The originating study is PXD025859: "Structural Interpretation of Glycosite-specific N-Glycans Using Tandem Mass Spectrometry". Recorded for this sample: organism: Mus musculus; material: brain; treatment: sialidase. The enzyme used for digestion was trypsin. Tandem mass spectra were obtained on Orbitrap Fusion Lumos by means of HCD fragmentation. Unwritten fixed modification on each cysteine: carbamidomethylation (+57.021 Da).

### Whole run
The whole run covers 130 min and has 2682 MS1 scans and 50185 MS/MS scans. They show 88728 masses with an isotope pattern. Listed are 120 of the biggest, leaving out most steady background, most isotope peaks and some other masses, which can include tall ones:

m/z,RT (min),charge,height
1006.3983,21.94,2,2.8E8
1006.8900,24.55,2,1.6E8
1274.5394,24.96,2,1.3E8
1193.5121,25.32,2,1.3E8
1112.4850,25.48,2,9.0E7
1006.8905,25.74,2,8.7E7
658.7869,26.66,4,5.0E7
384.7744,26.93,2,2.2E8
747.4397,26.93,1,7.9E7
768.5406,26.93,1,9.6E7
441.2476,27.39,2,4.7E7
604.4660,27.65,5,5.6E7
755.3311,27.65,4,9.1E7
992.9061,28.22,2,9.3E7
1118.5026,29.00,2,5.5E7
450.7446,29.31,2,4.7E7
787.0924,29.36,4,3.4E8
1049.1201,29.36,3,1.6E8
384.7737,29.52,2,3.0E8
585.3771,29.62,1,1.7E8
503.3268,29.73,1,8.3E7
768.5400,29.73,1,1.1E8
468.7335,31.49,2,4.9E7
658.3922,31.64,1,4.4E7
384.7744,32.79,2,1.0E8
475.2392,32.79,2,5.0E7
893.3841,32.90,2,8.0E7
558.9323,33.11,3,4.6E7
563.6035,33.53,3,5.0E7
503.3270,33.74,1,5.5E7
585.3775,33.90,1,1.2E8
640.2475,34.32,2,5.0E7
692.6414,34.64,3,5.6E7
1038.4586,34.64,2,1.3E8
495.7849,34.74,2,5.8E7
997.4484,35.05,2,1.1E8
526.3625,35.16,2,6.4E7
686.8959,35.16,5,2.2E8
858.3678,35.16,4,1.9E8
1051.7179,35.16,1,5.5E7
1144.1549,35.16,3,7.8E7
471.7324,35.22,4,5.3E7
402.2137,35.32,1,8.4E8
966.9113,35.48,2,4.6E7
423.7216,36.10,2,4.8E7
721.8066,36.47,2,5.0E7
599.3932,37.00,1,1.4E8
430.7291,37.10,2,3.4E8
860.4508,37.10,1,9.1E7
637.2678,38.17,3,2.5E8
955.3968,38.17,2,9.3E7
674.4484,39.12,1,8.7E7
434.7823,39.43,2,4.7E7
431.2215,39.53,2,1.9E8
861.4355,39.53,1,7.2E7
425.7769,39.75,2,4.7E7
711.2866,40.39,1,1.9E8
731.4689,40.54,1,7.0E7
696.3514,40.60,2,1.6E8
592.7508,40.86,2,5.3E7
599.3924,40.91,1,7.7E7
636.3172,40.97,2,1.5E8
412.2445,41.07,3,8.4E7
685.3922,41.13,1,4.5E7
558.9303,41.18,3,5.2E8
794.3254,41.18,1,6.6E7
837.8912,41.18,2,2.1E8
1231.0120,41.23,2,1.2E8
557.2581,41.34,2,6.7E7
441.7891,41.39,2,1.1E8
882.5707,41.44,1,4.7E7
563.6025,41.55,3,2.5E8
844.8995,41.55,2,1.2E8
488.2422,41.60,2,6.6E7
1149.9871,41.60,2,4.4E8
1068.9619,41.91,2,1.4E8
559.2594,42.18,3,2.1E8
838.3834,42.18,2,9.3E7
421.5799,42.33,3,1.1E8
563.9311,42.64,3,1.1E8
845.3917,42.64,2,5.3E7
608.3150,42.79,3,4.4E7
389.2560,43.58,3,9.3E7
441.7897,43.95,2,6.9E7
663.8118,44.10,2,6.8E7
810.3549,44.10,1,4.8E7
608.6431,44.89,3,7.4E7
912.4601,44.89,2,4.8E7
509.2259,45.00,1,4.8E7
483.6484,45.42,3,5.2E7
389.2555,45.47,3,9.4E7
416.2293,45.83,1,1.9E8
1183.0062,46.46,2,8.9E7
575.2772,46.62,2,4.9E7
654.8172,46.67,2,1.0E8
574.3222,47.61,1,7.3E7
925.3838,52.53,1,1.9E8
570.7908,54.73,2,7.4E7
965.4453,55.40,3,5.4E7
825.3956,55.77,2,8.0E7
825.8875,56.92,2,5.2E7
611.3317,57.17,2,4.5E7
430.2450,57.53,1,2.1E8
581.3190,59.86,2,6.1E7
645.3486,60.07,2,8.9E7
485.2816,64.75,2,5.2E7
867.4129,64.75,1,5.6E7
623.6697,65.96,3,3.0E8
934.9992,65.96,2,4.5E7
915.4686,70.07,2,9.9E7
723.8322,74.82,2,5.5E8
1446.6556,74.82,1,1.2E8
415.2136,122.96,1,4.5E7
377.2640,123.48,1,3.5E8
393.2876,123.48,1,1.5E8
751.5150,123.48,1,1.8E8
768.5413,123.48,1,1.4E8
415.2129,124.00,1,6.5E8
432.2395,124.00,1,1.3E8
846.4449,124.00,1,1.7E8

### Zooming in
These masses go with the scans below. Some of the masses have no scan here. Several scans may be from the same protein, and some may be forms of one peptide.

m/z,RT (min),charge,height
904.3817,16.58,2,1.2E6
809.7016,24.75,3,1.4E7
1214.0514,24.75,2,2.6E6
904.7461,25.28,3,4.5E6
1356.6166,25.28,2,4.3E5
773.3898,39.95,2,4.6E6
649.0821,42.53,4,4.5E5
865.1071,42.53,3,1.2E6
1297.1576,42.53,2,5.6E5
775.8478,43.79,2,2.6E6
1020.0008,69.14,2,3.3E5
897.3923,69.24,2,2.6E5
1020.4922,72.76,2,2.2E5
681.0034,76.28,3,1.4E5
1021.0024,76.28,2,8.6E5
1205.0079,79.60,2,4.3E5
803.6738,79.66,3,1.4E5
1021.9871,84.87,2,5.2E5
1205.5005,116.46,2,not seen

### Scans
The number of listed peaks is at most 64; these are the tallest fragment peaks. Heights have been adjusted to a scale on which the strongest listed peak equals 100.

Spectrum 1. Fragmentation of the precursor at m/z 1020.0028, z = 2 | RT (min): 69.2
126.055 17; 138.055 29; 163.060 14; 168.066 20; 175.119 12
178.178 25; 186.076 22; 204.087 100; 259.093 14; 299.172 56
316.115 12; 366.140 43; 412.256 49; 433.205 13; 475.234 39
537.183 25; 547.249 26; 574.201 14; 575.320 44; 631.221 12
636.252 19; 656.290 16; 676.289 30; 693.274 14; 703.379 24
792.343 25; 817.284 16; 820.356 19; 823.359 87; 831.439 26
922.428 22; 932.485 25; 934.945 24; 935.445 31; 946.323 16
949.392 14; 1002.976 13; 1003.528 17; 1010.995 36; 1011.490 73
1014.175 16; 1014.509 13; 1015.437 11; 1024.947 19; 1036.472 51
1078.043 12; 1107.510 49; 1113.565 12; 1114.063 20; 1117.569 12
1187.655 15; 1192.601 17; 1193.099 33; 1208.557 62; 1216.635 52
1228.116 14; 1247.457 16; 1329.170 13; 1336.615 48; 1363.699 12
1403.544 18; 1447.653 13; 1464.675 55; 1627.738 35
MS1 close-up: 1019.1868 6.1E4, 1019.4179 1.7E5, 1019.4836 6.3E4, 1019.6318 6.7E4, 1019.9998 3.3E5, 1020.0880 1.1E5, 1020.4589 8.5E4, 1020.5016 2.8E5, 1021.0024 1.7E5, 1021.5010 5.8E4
Labelled peaks: 175.119: y1 +R, 433.205: y3 +EE, 547.249: y4 +N, 676.289: y5 +E, 823.359: y6 +F, 922.428: y7 +V, 1036.472: y8 +N, 1107.510: y9 +A, 1208.557: y10 +T, 1336.615: y11 +Q, 1464.675: y12 +Q, 1627.738: y13 +Y, 934.945: y15 2+ +QL, 299.172: b3 +AVQ, 412.256: b4 +L, 575.320: b5 +Y, 703.379: b6 +Q, 831.439: b7 +Q, 932.485: b8 +T, 1003.528: b9 +A, 1117.569: b10 +N, 1216.635: b11 +V, 1363.699: b12 +F, 1447.653: y12-NH3, 1010.995: parent-H2O 2+, 1011.490: parent-NH3 2+, 259.093: internal EE, 935.445: y15 2+ isotope
Proposed peptide: AVQLYQQTANVFENEER (99%)
Protein: Gamma-soluble NSF attachment protein (Napg, Q9CWZ7)

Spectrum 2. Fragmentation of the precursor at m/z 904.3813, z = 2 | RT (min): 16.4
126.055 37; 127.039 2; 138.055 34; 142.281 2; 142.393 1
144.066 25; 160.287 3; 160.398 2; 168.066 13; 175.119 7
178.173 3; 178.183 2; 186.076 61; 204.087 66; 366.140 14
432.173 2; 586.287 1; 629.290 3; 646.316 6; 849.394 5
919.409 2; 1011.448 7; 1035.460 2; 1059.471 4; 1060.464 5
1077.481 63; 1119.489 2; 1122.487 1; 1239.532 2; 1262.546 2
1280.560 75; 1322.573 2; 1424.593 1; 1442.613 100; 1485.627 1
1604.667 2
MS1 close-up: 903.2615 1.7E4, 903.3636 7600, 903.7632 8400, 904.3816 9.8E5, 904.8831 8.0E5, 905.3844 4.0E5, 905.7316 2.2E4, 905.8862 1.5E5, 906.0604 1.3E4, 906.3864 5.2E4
Labelled peaks: none
Proposed peptide: unassigned

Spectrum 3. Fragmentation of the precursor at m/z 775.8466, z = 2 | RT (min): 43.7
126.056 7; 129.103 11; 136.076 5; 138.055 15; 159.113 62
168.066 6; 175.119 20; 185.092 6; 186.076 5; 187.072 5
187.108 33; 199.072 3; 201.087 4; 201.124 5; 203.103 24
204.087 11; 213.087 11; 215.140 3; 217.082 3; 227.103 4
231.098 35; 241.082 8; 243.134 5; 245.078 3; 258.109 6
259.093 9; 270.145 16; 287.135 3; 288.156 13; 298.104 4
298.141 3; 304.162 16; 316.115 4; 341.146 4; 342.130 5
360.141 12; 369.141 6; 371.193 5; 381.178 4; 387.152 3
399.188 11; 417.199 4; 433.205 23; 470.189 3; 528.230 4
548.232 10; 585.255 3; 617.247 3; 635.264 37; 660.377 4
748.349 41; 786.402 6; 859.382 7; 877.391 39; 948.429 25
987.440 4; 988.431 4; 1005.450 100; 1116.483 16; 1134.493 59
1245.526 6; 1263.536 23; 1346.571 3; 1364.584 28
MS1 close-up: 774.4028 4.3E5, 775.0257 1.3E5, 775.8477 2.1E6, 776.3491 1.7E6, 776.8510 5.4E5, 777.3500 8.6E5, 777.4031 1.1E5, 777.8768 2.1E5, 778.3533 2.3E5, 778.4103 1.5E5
Labelled peaks: 175.119: y1 +R, 304.162: y2 +E, 433.205: y3 +E, 548.232: y4 +N(deam), 635.264: y5 +S, 748.349: y6 +L, 877.391: y7 +E, 948.429: y8 +A, 1005.450: y9 +G, 1134.493: y10 +Q(deam), 1263.536: y11 +E, 1364.584: y12 +T, 187.108: b2 +SV, 288.156: b3 +T, 417.199: b4 +E, 287.135: y2-NH3, 859.382: y7-H2O, 987.440: y9-H2O, 988.431: y9-NH3, 1116.483: y10-H2O, 1245.526: y11-H2O, 1346.571: y12-H2O, 270.145: b3-H2O, 399.188: b4-H2O, 528.230: b5-H2O, 585.255: b6-H2O, 159.113: a2, 187.072: internal Q(deam)G, 201.087: internal AE, 201.124: internal VT, 203.103: internal TE-CO, 213.087: internal TE-H2O, 215.140: internal EL-CO, 217.082: internal N(deam)E-CO, 231.098: internal TE, 241.082: internal EQ(deam)-H2O, 243.134: internal EL, 245.078: internal N(deam)E, 258.109: internal Q(deam)GA, 259.093: internal EQ(deam), 298.104: internal EQ(deam)G-H2O, 316.115: internal EQ(deam)G, 342.130: internal TEQ(deam)-H2O, 360.141: internal TEQ(deam), 371.193: internal GAEL, 387.152: internal EQ(deam)GA
Proposed peptide: SVTEQ(deam)GAELSN(deam)EER (99%)
Protein: 14-3-3 protein zeta/delta (Ywhaz, P63101)

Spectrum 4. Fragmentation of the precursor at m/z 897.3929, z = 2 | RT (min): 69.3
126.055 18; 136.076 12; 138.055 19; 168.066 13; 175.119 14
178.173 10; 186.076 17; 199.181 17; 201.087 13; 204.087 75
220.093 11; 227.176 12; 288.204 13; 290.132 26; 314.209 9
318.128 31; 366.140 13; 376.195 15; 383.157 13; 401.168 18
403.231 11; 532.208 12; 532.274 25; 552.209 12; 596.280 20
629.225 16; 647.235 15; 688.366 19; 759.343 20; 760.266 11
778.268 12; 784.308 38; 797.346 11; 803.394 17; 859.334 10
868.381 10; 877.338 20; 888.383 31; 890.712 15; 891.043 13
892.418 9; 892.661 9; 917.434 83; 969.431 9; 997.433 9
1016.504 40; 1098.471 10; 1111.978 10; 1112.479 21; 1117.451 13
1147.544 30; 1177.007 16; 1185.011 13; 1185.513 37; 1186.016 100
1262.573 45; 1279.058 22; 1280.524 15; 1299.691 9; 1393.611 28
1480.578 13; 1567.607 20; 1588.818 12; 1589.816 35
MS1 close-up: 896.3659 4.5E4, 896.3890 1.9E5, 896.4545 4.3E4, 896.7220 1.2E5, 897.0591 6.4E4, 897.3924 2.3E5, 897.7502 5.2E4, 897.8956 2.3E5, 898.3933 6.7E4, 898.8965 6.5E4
Labelled peaks: 175.119: y1 +R, 288.204: y2 +L, 403.231: y3 +D, 532.274: y4 +E, 688.366: y6 +GV, 803.394: y7 +D, 917.434: y8 +N, 1016.504: y9 +V, 1147.544: y10 +M, 1262.573: y11 +D, 1393.611: y12 +M, 797.346: y14 2+ +AQ(deam), 201.087: b2 +EA, 401.168: b4 +AQ(deam), 532.208: b5 +M, 647.235: b6 +D, 877.338: b8 +MV, 383.157: b4-H2O, 629.225: b6-H2O, 760.266: b7-H2O, 859.334: b8-H2O, 888.383: parent-H2O 2+
Proposed peptide: EAAQ(deam)MDMVNDGVEDLR (98%)
Protein: Glutathione S-transferase P 1 (Gstp1, P19157)

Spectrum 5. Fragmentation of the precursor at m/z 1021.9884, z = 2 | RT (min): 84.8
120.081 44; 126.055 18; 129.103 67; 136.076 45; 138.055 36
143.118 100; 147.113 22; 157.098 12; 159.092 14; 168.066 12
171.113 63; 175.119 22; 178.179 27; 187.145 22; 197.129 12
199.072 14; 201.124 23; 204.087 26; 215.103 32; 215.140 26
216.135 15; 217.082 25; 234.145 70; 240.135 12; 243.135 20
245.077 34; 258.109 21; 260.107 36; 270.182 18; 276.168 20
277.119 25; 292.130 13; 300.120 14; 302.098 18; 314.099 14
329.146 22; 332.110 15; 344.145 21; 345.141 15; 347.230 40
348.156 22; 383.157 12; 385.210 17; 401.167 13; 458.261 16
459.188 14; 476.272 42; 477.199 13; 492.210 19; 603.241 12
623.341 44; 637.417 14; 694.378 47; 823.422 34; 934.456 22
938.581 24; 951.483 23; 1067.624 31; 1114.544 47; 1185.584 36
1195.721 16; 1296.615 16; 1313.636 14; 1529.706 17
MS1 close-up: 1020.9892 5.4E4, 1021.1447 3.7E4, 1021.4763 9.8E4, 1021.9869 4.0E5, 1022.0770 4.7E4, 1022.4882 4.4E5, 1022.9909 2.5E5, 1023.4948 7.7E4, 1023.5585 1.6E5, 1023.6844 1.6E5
Labelled peaks: 147.113: y1 +K, 234.145: y2 +S, 347.230: y3 +I, 476.272: y4 +E, 623.341: y5 +F, 694.378: y6 +A, 823.422: y7 +E, 951.483: y8 +Q, 1114.544: y9 +Y, 1185.584: y10 +A, 1313.636: y11 +Q, 1529.706: y13 +SQ(deam), 171.113: b2 +GI, 270.182: b3 +V, 385.210: b4 +D, 129.103: y1-H2O, 216.135: y2-H2O, 458.261: y4-H2O, 934.456: y8-NH3, 1296.615: y11-NH3, 143.118: a2, 199.072: internal Q(deam)S-H2O, 201.124: internal IS, 215.103: internal VD, 215.140: internal EI-CO, 217.082: internal Q(deam)S, 243.135: internal EI, 245.077: internal DQ(deam), 258.109: internal Q(deam)Q, 277.119: internal FE, 292.130: internal YQ, 314.099: internal DQ(deam)S-H2O, 329.146: internal Q(deam)QA, 332.110: internal DQ(deam)S, 344.145: internal VDQ(deam), 345.141: internal SQ(deam)Q, 348.156: internal EAF, 477.199: internal EAFE, 492.210: internal Q(deam)QAY, 120.081: imm. F, 136.076: imm. Y
Proposed peptide: GIVDQ(deam)SQ(deam)QAYQEAFEISK (80%); else GIVDQSQ(deam)QAYQEAFEISK picked at isotope +1 (15%)
The extra dalton could be deamidation or an isotope peak.
Protein: 14-3-3 protein zeta/delta (Ywhaz, P63101)

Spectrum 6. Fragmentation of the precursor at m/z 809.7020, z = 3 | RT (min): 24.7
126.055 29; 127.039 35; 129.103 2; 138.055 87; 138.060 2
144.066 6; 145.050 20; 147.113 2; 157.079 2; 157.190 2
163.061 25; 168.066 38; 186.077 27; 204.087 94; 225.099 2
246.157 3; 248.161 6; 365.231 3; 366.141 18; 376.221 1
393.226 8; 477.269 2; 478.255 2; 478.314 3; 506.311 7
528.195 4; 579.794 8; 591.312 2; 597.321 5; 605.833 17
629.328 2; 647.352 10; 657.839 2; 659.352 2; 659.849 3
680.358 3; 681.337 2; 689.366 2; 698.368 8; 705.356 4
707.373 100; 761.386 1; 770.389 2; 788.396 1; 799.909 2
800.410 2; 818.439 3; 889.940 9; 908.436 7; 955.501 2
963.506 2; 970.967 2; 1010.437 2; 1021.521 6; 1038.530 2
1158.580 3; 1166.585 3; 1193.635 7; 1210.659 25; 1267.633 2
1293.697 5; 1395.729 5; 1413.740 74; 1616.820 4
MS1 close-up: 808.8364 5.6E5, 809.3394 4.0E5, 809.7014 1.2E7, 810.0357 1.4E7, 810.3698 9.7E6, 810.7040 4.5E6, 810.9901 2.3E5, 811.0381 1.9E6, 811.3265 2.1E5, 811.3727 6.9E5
Labelled peaks: 147.113: y1 +K, 248.161: y2 +T, 376.221: y3 +Q, 477.269: y4 +T, 591.312: y5 +N, 705.356: y6 +N, 818.439: y7 +I, 955.501: y8 +H, 478.255: y8 2+, 393.226: b4, 506.311: b5 +I, 963.506: b9, 129.103: a2, 365.231: a4, 478.314: a5, 138.055: HexNAc fragment, 144.066: HexNAc fragment, 168.066: HexNAc-2H2O, 186.077: HexNAc-H2O, 204.087: HexNAc, 366.141: HexHexNAc, 528.195: Hex2HexNAc, 605.833: Y0 2+, 707.373: Y1 2+, 889.940: Y3 2+, 970.967: Y4 2+, 1210.659: Y0, 1413.740: Y1, 1616.820: Y2
Proposed peptide: VGVHIN(HexNAc2Hex5)NTQTK (90%)
Protein: Contactin-associated protein-like 2 (Cntnap2, Q9CPW0)

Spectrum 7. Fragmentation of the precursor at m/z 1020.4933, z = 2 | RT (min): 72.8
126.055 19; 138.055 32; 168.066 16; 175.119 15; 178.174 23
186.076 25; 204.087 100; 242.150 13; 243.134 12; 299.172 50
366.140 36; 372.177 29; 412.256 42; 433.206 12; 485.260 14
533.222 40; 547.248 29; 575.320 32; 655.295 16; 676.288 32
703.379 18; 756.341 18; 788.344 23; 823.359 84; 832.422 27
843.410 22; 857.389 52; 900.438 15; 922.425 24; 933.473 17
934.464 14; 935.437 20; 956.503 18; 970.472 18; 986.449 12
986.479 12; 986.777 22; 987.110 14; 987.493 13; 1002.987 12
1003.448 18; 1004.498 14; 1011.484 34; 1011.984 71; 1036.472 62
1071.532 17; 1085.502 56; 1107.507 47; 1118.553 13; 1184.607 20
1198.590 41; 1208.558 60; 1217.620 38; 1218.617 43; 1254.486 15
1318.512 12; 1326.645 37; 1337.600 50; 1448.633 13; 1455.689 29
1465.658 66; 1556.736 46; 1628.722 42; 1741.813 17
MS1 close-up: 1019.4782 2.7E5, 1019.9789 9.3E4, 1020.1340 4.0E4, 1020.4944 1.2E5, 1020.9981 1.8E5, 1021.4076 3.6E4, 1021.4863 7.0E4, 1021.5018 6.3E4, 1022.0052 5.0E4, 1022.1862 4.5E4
Relative to scan 1, the neutral mass is about 0.98 Da heavier. Recurring here: that scan's y3, y4, y5, y6, y7, y8, y9 and y10. Moved by the same mass: scan 1's b7 to 832.422, b8 to 933.473, b9 to 1004.498, b10 to 1118.553, b11 to 1217.620.
Labelled peaks: 175.119: y1 +R, 433.206: y3 +EE, 547.248: y4 +N, 676.288: y5 +E, 823.359: y6 +F, 922.425: y7 +V, 1036.472: y8 +N, 1107.507: y9 +A, 1208.558: y10 +T, 1337.600: y11 +Q(deam), 1465.658: y12 +Q, 1628.722: y13 +Y, 1741.813: y14 +L, 935.437: y15 2+ +Q, 299.172: b3 +AVQ, 412.256: b4 +L, 575.320: b5 +Y, 703.379: b6 +Q, 832.422: b7 +Q(deam), 933.473: b8 +T, 1004.498: b9 +A, 1118.553: b10 +N, 1217.620: b11 +V, 1448.633: y12-NH3, 1011.484: parent-H2O 2+, 1011.984: parent-NH3 2+, 242.150: internal QL, 1218.617: b11 isotope
Proposed peptide: AVQLYQQ(deam)TANVFENEER (99%)
Protein: Gamma-soluble NSF attachment protein (Napg, Q9CWZ7)

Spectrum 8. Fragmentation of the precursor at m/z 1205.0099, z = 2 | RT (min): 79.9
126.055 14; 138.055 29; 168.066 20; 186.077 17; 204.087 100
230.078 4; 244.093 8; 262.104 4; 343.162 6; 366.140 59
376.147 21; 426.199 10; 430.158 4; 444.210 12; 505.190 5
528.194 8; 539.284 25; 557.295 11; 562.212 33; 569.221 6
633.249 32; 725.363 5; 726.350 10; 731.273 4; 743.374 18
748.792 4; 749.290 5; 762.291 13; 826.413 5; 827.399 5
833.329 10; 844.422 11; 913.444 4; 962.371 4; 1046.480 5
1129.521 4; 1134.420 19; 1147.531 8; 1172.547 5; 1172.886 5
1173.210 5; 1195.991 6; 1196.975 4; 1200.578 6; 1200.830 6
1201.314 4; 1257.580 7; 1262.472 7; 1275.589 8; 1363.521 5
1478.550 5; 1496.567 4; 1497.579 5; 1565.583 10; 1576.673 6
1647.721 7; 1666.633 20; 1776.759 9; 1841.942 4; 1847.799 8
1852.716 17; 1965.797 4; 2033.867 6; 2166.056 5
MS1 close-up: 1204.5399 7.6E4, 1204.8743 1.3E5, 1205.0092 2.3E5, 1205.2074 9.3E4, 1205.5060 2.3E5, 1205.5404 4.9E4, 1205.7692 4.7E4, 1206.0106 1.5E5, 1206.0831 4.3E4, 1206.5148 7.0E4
Labelled peaks: 262.104: y2 +EN, 376.147: y4 +GG, 505.190: y5 +E, 562.212: y6 +G, 633.249: y7 +A, 762.291: y8 +E, 833.329: y9 +A, 962.371: y10 +E, 1134.420: y12 +GD, 1262.472: y13 +Q, 1363.521: y14 +T, 1478.550: y15 +D, 1565.583: y16 +S, 1666.633: y17 +T, 1852.716: y18 +W, 1965.797: y19 +L, 230.078: b2 +DN, 343.162: b3 +L, 444.210: b4 +T, 557.295: b5 +L, 743.374: b6 +W, 844.422: b7 +T, 1046.480: b9 +SD, 1147.531: b10 +T, 1275.589: b11 +Q, 1576.673: b14 +GDE, 1647.721: b15 +A, 1776.759: b16 +E, 1847.799: b17 +A, 2033.867: b19 +GE, 244.093: y2-H2O, 426.199: b4-H2O, 539.284: b5-H2O, 725.363: b6-H2O, 726.350: b6-NH3, 826.413: b7-H2O, 827.399: b7-NH3, 913.444: b8-H2O, 1129.521: b10-H2O, 1257.580: b11-H2O, 1195.991: parent-H2O 2+, 430.158: internal QGDE
Proposed peptide: DNLTLWTSDTQGDEAEAGEGGEN (99%)
Protein: 14-3-3 protein zeta/delta (Ywhaz, P63101)

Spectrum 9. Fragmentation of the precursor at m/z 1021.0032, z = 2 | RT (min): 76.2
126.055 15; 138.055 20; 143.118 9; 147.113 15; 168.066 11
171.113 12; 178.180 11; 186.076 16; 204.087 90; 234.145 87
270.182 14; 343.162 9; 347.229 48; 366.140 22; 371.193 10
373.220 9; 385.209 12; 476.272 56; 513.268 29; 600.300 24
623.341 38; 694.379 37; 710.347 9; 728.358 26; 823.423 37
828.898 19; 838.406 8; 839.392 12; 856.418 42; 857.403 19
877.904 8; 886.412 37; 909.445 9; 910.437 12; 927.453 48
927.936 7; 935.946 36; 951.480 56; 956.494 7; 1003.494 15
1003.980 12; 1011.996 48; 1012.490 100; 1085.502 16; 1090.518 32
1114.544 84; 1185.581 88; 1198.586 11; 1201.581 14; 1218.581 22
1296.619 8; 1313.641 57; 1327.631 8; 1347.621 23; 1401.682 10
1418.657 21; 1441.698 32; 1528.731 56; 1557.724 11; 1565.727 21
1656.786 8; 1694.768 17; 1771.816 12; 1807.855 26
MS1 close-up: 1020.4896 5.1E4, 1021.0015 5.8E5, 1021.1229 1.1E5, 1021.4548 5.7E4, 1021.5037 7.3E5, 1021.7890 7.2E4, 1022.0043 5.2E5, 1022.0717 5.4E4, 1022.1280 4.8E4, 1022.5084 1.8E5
Labelled peaks: 147.113: y1 +K, 234.145: y2 +S, 347.229: y3 +I, 476.272: y4 +E, 623.341: y5 +F, 694.379: y6 +A, 823.423: y7 +E, 951.480: y8 +Q, 1114.544: y9 +Y, 1185.581: y10 +A, 1313.641: y11 +Q, 1441.698: y12 +Q, 1528.731: y13 +S, 1656.786: y14 +Q, 828.898: y14 2+, 1771.816: y15 +D, 886.412: y15 2+, 935.946: y16 2+ +V, 171.113: b2 +GI, 270.182: b3 +V, 385.209: b4 +D, 513.268: b5 +Q, 600.300: b6 +S, 728.358: b7 +Q, 856.418: b8 +Q, 927.453: b9 +A, 1090.518: b10 +Y, 1218.581: b11 +Q, 1347.621: b12 +E, 1418.657: b13 +A, 1565.727: b14 +F, 1694.768: b15 +E, 1807.855: b16 +I, 1296.619: y11-NH3, 877.904: y15-NH3 2+, 710.347: b7-H2O, 838.406: b8-H2O, 839.392: b8-NH3, 909.445: b9-H2O, 910.437: b9-NH3, 143.118: a2, 1011.996: parent-H2O 2+, 1012.490: parent-NH3 2+, 343.162: internal VDQ
Proposed peptide: GIVDQSQQAYQEAFEISK (99%)
Protein: 14-3-3 protein zeta/delta (Ywhaz, P63101)

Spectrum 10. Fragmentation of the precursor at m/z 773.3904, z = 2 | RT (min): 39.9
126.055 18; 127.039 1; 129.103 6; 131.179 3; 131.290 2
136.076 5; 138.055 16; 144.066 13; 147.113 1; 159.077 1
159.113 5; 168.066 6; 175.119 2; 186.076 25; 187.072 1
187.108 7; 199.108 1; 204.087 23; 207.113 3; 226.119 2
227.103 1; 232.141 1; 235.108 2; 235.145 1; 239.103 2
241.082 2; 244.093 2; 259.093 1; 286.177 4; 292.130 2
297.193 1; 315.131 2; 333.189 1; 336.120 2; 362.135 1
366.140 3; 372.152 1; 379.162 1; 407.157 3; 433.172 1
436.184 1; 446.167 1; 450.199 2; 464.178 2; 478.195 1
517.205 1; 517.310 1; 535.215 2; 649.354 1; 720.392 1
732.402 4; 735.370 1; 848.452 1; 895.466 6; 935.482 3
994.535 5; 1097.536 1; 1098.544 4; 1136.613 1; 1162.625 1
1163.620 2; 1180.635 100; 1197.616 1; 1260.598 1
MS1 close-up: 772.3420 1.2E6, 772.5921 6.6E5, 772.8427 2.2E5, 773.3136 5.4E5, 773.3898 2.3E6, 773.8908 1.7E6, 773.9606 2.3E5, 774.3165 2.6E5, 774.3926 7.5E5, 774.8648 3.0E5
Labelled peaks: 175.119: y1 +R, 232.141: y2 +G, 333.189: y3 +T, 517.310: y5 +AI, 732.402: y7 +SQ, 895.466: y8 +Y, 994.535: y9 +V, 187.108: b2 +SV, 286.177: b3 +V, 735.370: b7, 848.452: b8 +I, 159.113: a2, 138.055: HexNAc fragment, 144.066: HexNAc fragment, 168.066: HexNAc-2H2O, 186.076: HexNAc-H2O, 204.087: HexNAc, 366.140: HexHexNAc, 1180.635: Y0, 159.077: internal TG, 379.162: internal YSQ, 450.199: internal YSQA, 136.076: imm. Y
Proposed peptide: SVVYSQAITGR with O-linked sugar of composition HexNAc1Hex1 (+365.132 Da); the site is not settled (90%)
Protein: Versican core protein (Vcan, Q62059)

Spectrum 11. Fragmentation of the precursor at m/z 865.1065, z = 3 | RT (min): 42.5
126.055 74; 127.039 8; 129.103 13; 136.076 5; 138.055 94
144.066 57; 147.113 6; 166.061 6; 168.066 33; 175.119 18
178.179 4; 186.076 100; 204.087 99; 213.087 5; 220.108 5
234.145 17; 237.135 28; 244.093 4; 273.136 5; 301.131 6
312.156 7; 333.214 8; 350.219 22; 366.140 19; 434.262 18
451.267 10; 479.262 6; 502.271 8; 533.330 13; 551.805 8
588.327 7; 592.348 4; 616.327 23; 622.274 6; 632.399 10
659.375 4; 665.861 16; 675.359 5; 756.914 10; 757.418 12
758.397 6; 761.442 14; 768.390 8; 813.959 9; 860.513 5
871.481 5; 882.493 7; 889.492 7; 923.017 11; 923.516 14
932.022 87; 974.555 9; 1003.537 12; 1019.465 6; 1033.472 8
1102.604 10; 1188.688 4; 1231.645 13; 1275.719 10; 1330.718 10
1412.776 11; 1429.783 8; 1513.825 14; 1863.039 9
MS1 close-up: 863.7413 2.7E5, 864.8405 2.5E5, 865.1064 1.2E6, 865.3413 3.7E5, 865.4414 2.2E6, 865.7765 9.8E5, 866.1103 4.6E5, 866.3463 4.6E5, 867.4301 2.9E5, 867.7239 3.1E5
Labelled peaks: 147.113: y1 +K, 234.145: y2 +S, 333.214: y3 +V, 434.262: y4 +T, 533.330: y5 +V, 632.399: y6 +V, 761.442: y7 +E, 860.513: y8 +V, 974.555: y9 +N, 1188.688: y11 +TL, 1275.719: y12 +S, 1412.776: y13 +H, 1513.825: y14 +T, 757.418: y14 2+, 813.959: y15 2+ +L, 882.493: y16 2+ +H, 237.135: b2 +VH, 350.219: b3 +L, 451.267: b4 +T, 588.327: b5 +H, 675.359: b6 +S, 889.492: b8 +TL, 1003.537: b9 +N, 502.271: b9 2+, 1102.604: b10 +V, 551.805: b10 2+, 1231.645: b11 +E, 616.327: b11 2+, 1330.718: b12 +V, 665.861: b12 2+, 1429.783: b13 +V, 129.103: y1-H2O, 479.262: y9-NH3 2+, 758.397: b7-H2O, 871.481: b8-H2O, 756.914: b14-H2O 2+, 138.055: HexNAc fragment, 144.066: HexNAc fragment, 168.066: HexNAc-2H2O, 186.076: HexNAc-H2O, 204.087: HexNAc, 366.140: HexHexNAc, 932.022: Y0 2+, 1863.039: Y0
Proposed peptide: VHLTHSTLNVEVVTVSK with O-linked sugar of composition HexNAc2Hex2 (+730.264 Da); the site is not settled (90%)
Protein: Versican core protein (Vcan, Q62059)

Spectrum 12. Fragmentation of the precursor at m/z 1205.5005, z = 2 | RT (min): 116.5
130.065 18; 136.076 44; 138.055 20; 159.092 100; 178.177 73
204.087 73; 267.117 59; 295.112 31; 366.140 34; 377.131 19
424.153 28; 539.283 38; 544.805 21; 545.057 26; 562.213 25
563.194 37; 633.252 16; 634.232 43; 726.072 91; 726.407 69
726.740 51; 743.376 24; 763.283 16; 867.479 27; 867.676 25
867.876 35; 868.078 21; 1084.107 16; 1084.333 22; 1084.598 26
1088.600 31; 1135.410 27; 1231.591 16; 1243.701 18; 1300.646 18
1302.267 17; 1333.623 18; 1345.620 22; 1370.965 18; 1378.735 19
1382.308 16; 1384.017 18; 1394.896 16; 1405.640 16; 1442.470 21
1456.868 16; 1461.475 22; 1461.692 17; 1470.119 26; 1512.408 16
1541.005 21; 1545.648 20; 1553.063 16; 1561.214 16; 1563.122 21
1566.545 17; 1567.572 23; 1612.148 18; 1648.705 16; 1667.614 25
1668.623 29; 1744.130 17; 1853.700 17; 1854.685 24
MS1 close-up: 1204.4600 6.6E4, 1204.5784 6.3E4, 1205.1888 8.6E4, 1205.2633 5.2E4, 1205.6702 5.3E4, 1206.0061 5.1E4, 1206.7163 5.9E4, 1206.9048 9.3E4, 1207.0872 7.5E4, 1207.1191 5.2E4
Against scan 8, the neutral mass is about 0.98 Da heavier. Shared peaks include that scan's b6. Moved by the same mass: that scan's y4 to 377.131, y6 to 563.194, y7 to 634.232, y8 to 763.283, y12 to 1135.410.
Labelled peaks: 377.131: y4, 563.194: y6 +GE, 634.232: y7 +A, 763.283: y8 +E, 1135.410: y12, 1566.545: y16, 1667.614: y17 +T, 1853.700: y18 +W, 743.376: b6, 539.283: b5-H2O, 159.092: imm. W, 1668.623: y17 isotope
Proposed peptide: DNLTLWTSDTQGDEAEAGEGGEN(deam) (80%); else anything else (20%)
Protein: 14-3-3 protein zeta/delta (Ywhaz, P63101), if the peptide is right

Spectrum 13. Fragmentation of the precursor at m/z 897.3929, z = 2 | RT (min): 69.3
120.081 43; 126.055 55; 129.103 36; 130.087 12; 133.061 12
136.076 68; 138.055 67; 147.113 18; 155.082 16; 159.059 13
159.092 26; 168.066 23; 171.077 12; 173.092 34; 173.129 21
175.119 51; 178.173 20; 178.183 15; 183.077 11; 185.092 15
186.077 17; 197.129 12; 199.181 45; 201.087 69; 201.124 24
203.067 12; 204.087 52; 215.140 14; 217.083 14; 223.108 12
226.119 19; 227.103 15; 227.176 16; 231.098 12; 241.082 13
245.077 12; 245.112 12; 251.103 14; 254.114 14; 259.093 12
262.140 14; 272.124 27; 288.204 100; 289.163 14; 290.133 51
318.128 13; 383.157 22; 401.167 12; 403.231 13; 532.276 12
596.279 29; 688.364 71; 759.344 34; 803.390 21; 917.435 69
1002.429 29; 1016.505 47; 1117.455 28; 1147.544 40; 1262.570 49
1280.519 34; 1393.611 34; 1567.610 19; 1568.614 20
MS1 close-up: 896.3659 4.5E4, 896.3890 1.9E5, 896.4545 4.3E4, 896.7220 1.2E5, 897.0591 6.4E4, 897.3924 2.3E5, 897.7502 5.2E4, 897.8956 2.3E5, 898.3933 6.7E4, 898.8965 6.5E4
The same precursor as scan 4 and at about the same time. Recurring here: scan 4's y4, y6, y7, y8, y9, y10, y11 and y12.
Labelled peaks: 175.119: y1 +R, 288.204: y2 +L, 403.231: y3 +D, 532.276: y4 +E, 688.364: y6 +GV, 803.390: y7 +D, 917.435: y8 +N, 1016.505: y9 +V, 1147.544: y10 +M, 1262.570: y11 +D, 1393.611: y12 +M, 201.087: b2 +EA, 272.124: b3 +A, 401.167: b4 +Q(deam), 183.077: b2-H2O, 254.114: b3-H2O, 383.157: b4-H2O, 173.092: a2
Proposed peptide: EAAQ(deam)MDMVNDGVEDLR (99%)
Protein: Glutathione S-transferase P 1 (Gstp1, P19157)

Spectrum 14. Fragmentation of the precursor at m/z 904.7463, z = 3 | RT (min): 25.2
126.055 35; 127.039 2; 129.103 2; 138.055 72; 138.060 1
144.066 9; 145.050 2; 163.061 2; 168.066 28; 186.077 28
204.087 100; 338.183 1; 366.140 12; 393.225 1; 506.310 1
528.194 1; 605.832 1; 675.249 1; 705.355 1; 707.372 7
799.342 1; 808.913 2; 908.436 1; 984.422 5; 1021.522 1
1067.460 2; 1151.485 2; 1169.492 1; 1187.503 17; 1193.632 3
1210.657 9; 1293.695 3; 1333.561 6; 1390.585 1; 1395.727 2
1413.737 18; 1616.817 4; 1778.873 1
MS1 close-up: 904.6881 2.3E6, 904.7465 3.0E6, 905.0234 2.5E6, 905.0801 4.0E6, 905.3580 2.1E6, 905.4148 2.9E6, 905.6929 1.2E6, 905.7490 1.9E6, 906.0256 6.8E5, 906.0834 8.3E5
Labelled peaks: 705.355: y6, 393.225: b4, 506.310: b5 +I, 129.103: a2, 138.055: HexNAc fragment, 144.066: HexNAc fragment, 168.066: HexNAc-2H2O, 186.077: HexNAc-H2O, 204.087: HexNAc, 366.140: HexHexNAc, 528.194: Hex2HexNAc, 605.832: Y0 2+, 707.372: Y1 2+, 808.913: Y2 2+, 1210.657: Y0, 1413.737: Y1, 1616.817: Y2, 1778.873: Y3
Proposed peptide: VGVHIN(HexNAc5Hex3)NTQTK (90%)
Protein: Contactin-associated protein-like 2 (Cntnap2, Q9CPW0)

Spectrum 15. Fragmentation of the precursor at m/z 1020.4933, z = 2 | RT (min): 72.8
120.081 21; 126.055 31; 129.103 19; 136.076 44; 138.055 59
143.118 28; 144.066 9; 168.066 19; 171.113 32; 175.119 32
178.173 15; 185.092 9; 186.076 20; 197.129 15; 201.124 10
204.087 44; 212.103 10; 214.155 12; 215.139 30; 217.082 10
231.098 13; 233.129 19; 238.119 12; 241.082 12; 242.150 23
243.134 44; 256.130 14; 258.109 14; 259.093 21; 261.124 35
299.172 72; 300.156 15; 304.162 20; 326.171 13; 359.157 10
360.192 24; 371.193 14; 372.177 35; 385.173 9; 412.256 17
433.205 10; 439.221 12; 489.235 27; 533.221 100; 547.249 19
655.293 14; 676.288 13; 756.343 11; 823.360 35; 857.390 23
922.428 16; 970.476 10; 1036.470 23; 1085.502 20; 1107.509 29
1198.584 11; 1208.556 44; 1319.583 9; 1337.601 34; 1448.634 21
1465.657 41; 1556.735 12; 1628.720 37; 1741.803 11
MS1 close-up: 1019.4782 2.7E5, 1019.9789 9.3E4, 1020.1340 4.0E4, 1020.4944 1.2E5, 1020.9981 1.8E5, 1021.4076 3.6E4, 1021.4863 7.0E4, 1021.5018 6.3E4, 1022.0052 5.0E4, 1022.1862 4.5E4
Same precursor as scan 7 and at about the same time. Shared peaks include that scan's y7, y8, y9, y10, y11, y12, y13 and y14.
Labelled peaks: 175.119: y1 +R, 304.162: y2 +E, 433.205: y3 +E, 547.249: y4 +N, 676.288: y5 +E, 823.360: y6 +F, 922.428: y7 +V, 1036.470: y8 +N, 1107.509: y9 +A, 1208.556: y10 +T, 1337.601: y11 +Q(deam), 1465.657: y12 +Q, 1628.720: y13 +Y, 1741.803: y14 +L, 171.113: b2 +AV, 299.172: b3 +Q, 412.256: b4 +L, 1319.583: y11-H2O, 1448.634: y12-NH3, 143.118: a2, 214.155: internal QL-CO, 231.098: internal Q(deam)T, 241.082: internal EE-H2O, 242.150: internal QL, 258.109: internal QQ(deam), 259.093: internal EE, 359.157: internal QQ(deam)T, 120.081: imm. F, 136.076: imm. Y
Proposed peptide: AVQLYQQ(deam)TANVFENEER (99%)
Protein: Gamma-soluble NSF attachment protein (Napg, Q9CWZ7)

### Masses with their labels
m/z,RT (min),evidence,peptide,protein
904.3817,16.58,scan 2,unknown,-
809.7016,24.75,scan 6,VGVHIN(HexNAc2Hex5)NTQTK,Cntnap2
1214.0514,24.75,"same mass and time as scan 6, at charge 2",VGVHIN(HexNAc2Hex5)NTQTK,Cntnap2
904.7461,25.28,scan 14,VGVHIN(HexNAc5Hex3)NTQTK,Cntnap2
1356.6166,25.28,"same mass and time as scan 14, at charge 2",VGVHIN(HexNAc5Hex3)NTQTK,Cntnap2
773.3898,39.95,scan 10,SVVYSQAITGR with O-linked sugar of composition HexNAc1Hex1 (+365.132 Da) (unlocalised),Vcan
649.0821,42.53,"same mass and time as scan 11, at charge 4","VHLTHSTLNVEVVTVSK and O-linked sugar of composition HexNAc2Hex2 (+730.264 Da), position not fixed by the fragments",Vcan
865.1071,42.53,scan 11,VHLTHSTLNVEVVTVSK with O-linked sugar of composition HexNAc2Hex2 (+730.264 Da); the site is not settled,Vcan
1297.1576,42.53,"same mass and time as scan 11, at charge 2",VHLTHSTLNVEVVTVSK + O-linked sugar of composition HexNAc2Hex2 (+730.264 Da) (site open),Vcan
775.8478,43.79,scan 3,SVTEQ(deam)GAELSN(deam)EER,Ywhaz
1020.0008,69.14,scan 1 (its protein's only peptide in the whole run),AVQLYQQTANVFENEER,Napg (rests on one peptide)
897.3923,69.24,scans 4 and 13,EAAQ(deam)MDMVNDGVEDLR,Gstp1
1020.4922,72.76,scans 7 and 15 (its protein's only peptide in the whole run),AVQLYQQ(deam)TANVFENEER,Napg (rests on one peptide)
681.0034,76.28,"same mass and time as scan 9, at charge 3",GIVDQSQQAYQEAFEISK,Ywhaz
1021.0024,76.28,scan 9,GIVDQSQQAYQEAFEISK,Ywhaz
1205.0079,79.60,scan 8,DNLTLWTSDTQGDEAEAGEGGEN,Ywhaz
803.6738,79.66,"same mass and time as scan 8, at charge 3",DNLTLWTSDTQGDEAEAGEGGEN,Ywhaz
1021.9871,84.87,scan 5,GIVDQ(deam)SQ(deam)QAYQEAFEISK (uncertain),Ywhaz
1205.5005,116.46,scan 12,DNLTLWTSDTQGDEAEAGEGGEN(deam) (uncertain),"Ywhaz, if the peptide is right"

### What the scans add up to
- Scans 3, 5, 8 and 9: 3 peptides of 14-3-3 protein zeta/delta (Ywhaz, P63101). These scans cover residues 28-41, 140-157 and 223-245 of its 245 residues. Scan 12 may belong here too.
- Scans 10 and 11: 2 peptides of Versican core protein (Vcan, Q62059). These scans cover residues 412-422 and 784-800 of its 3357 residues.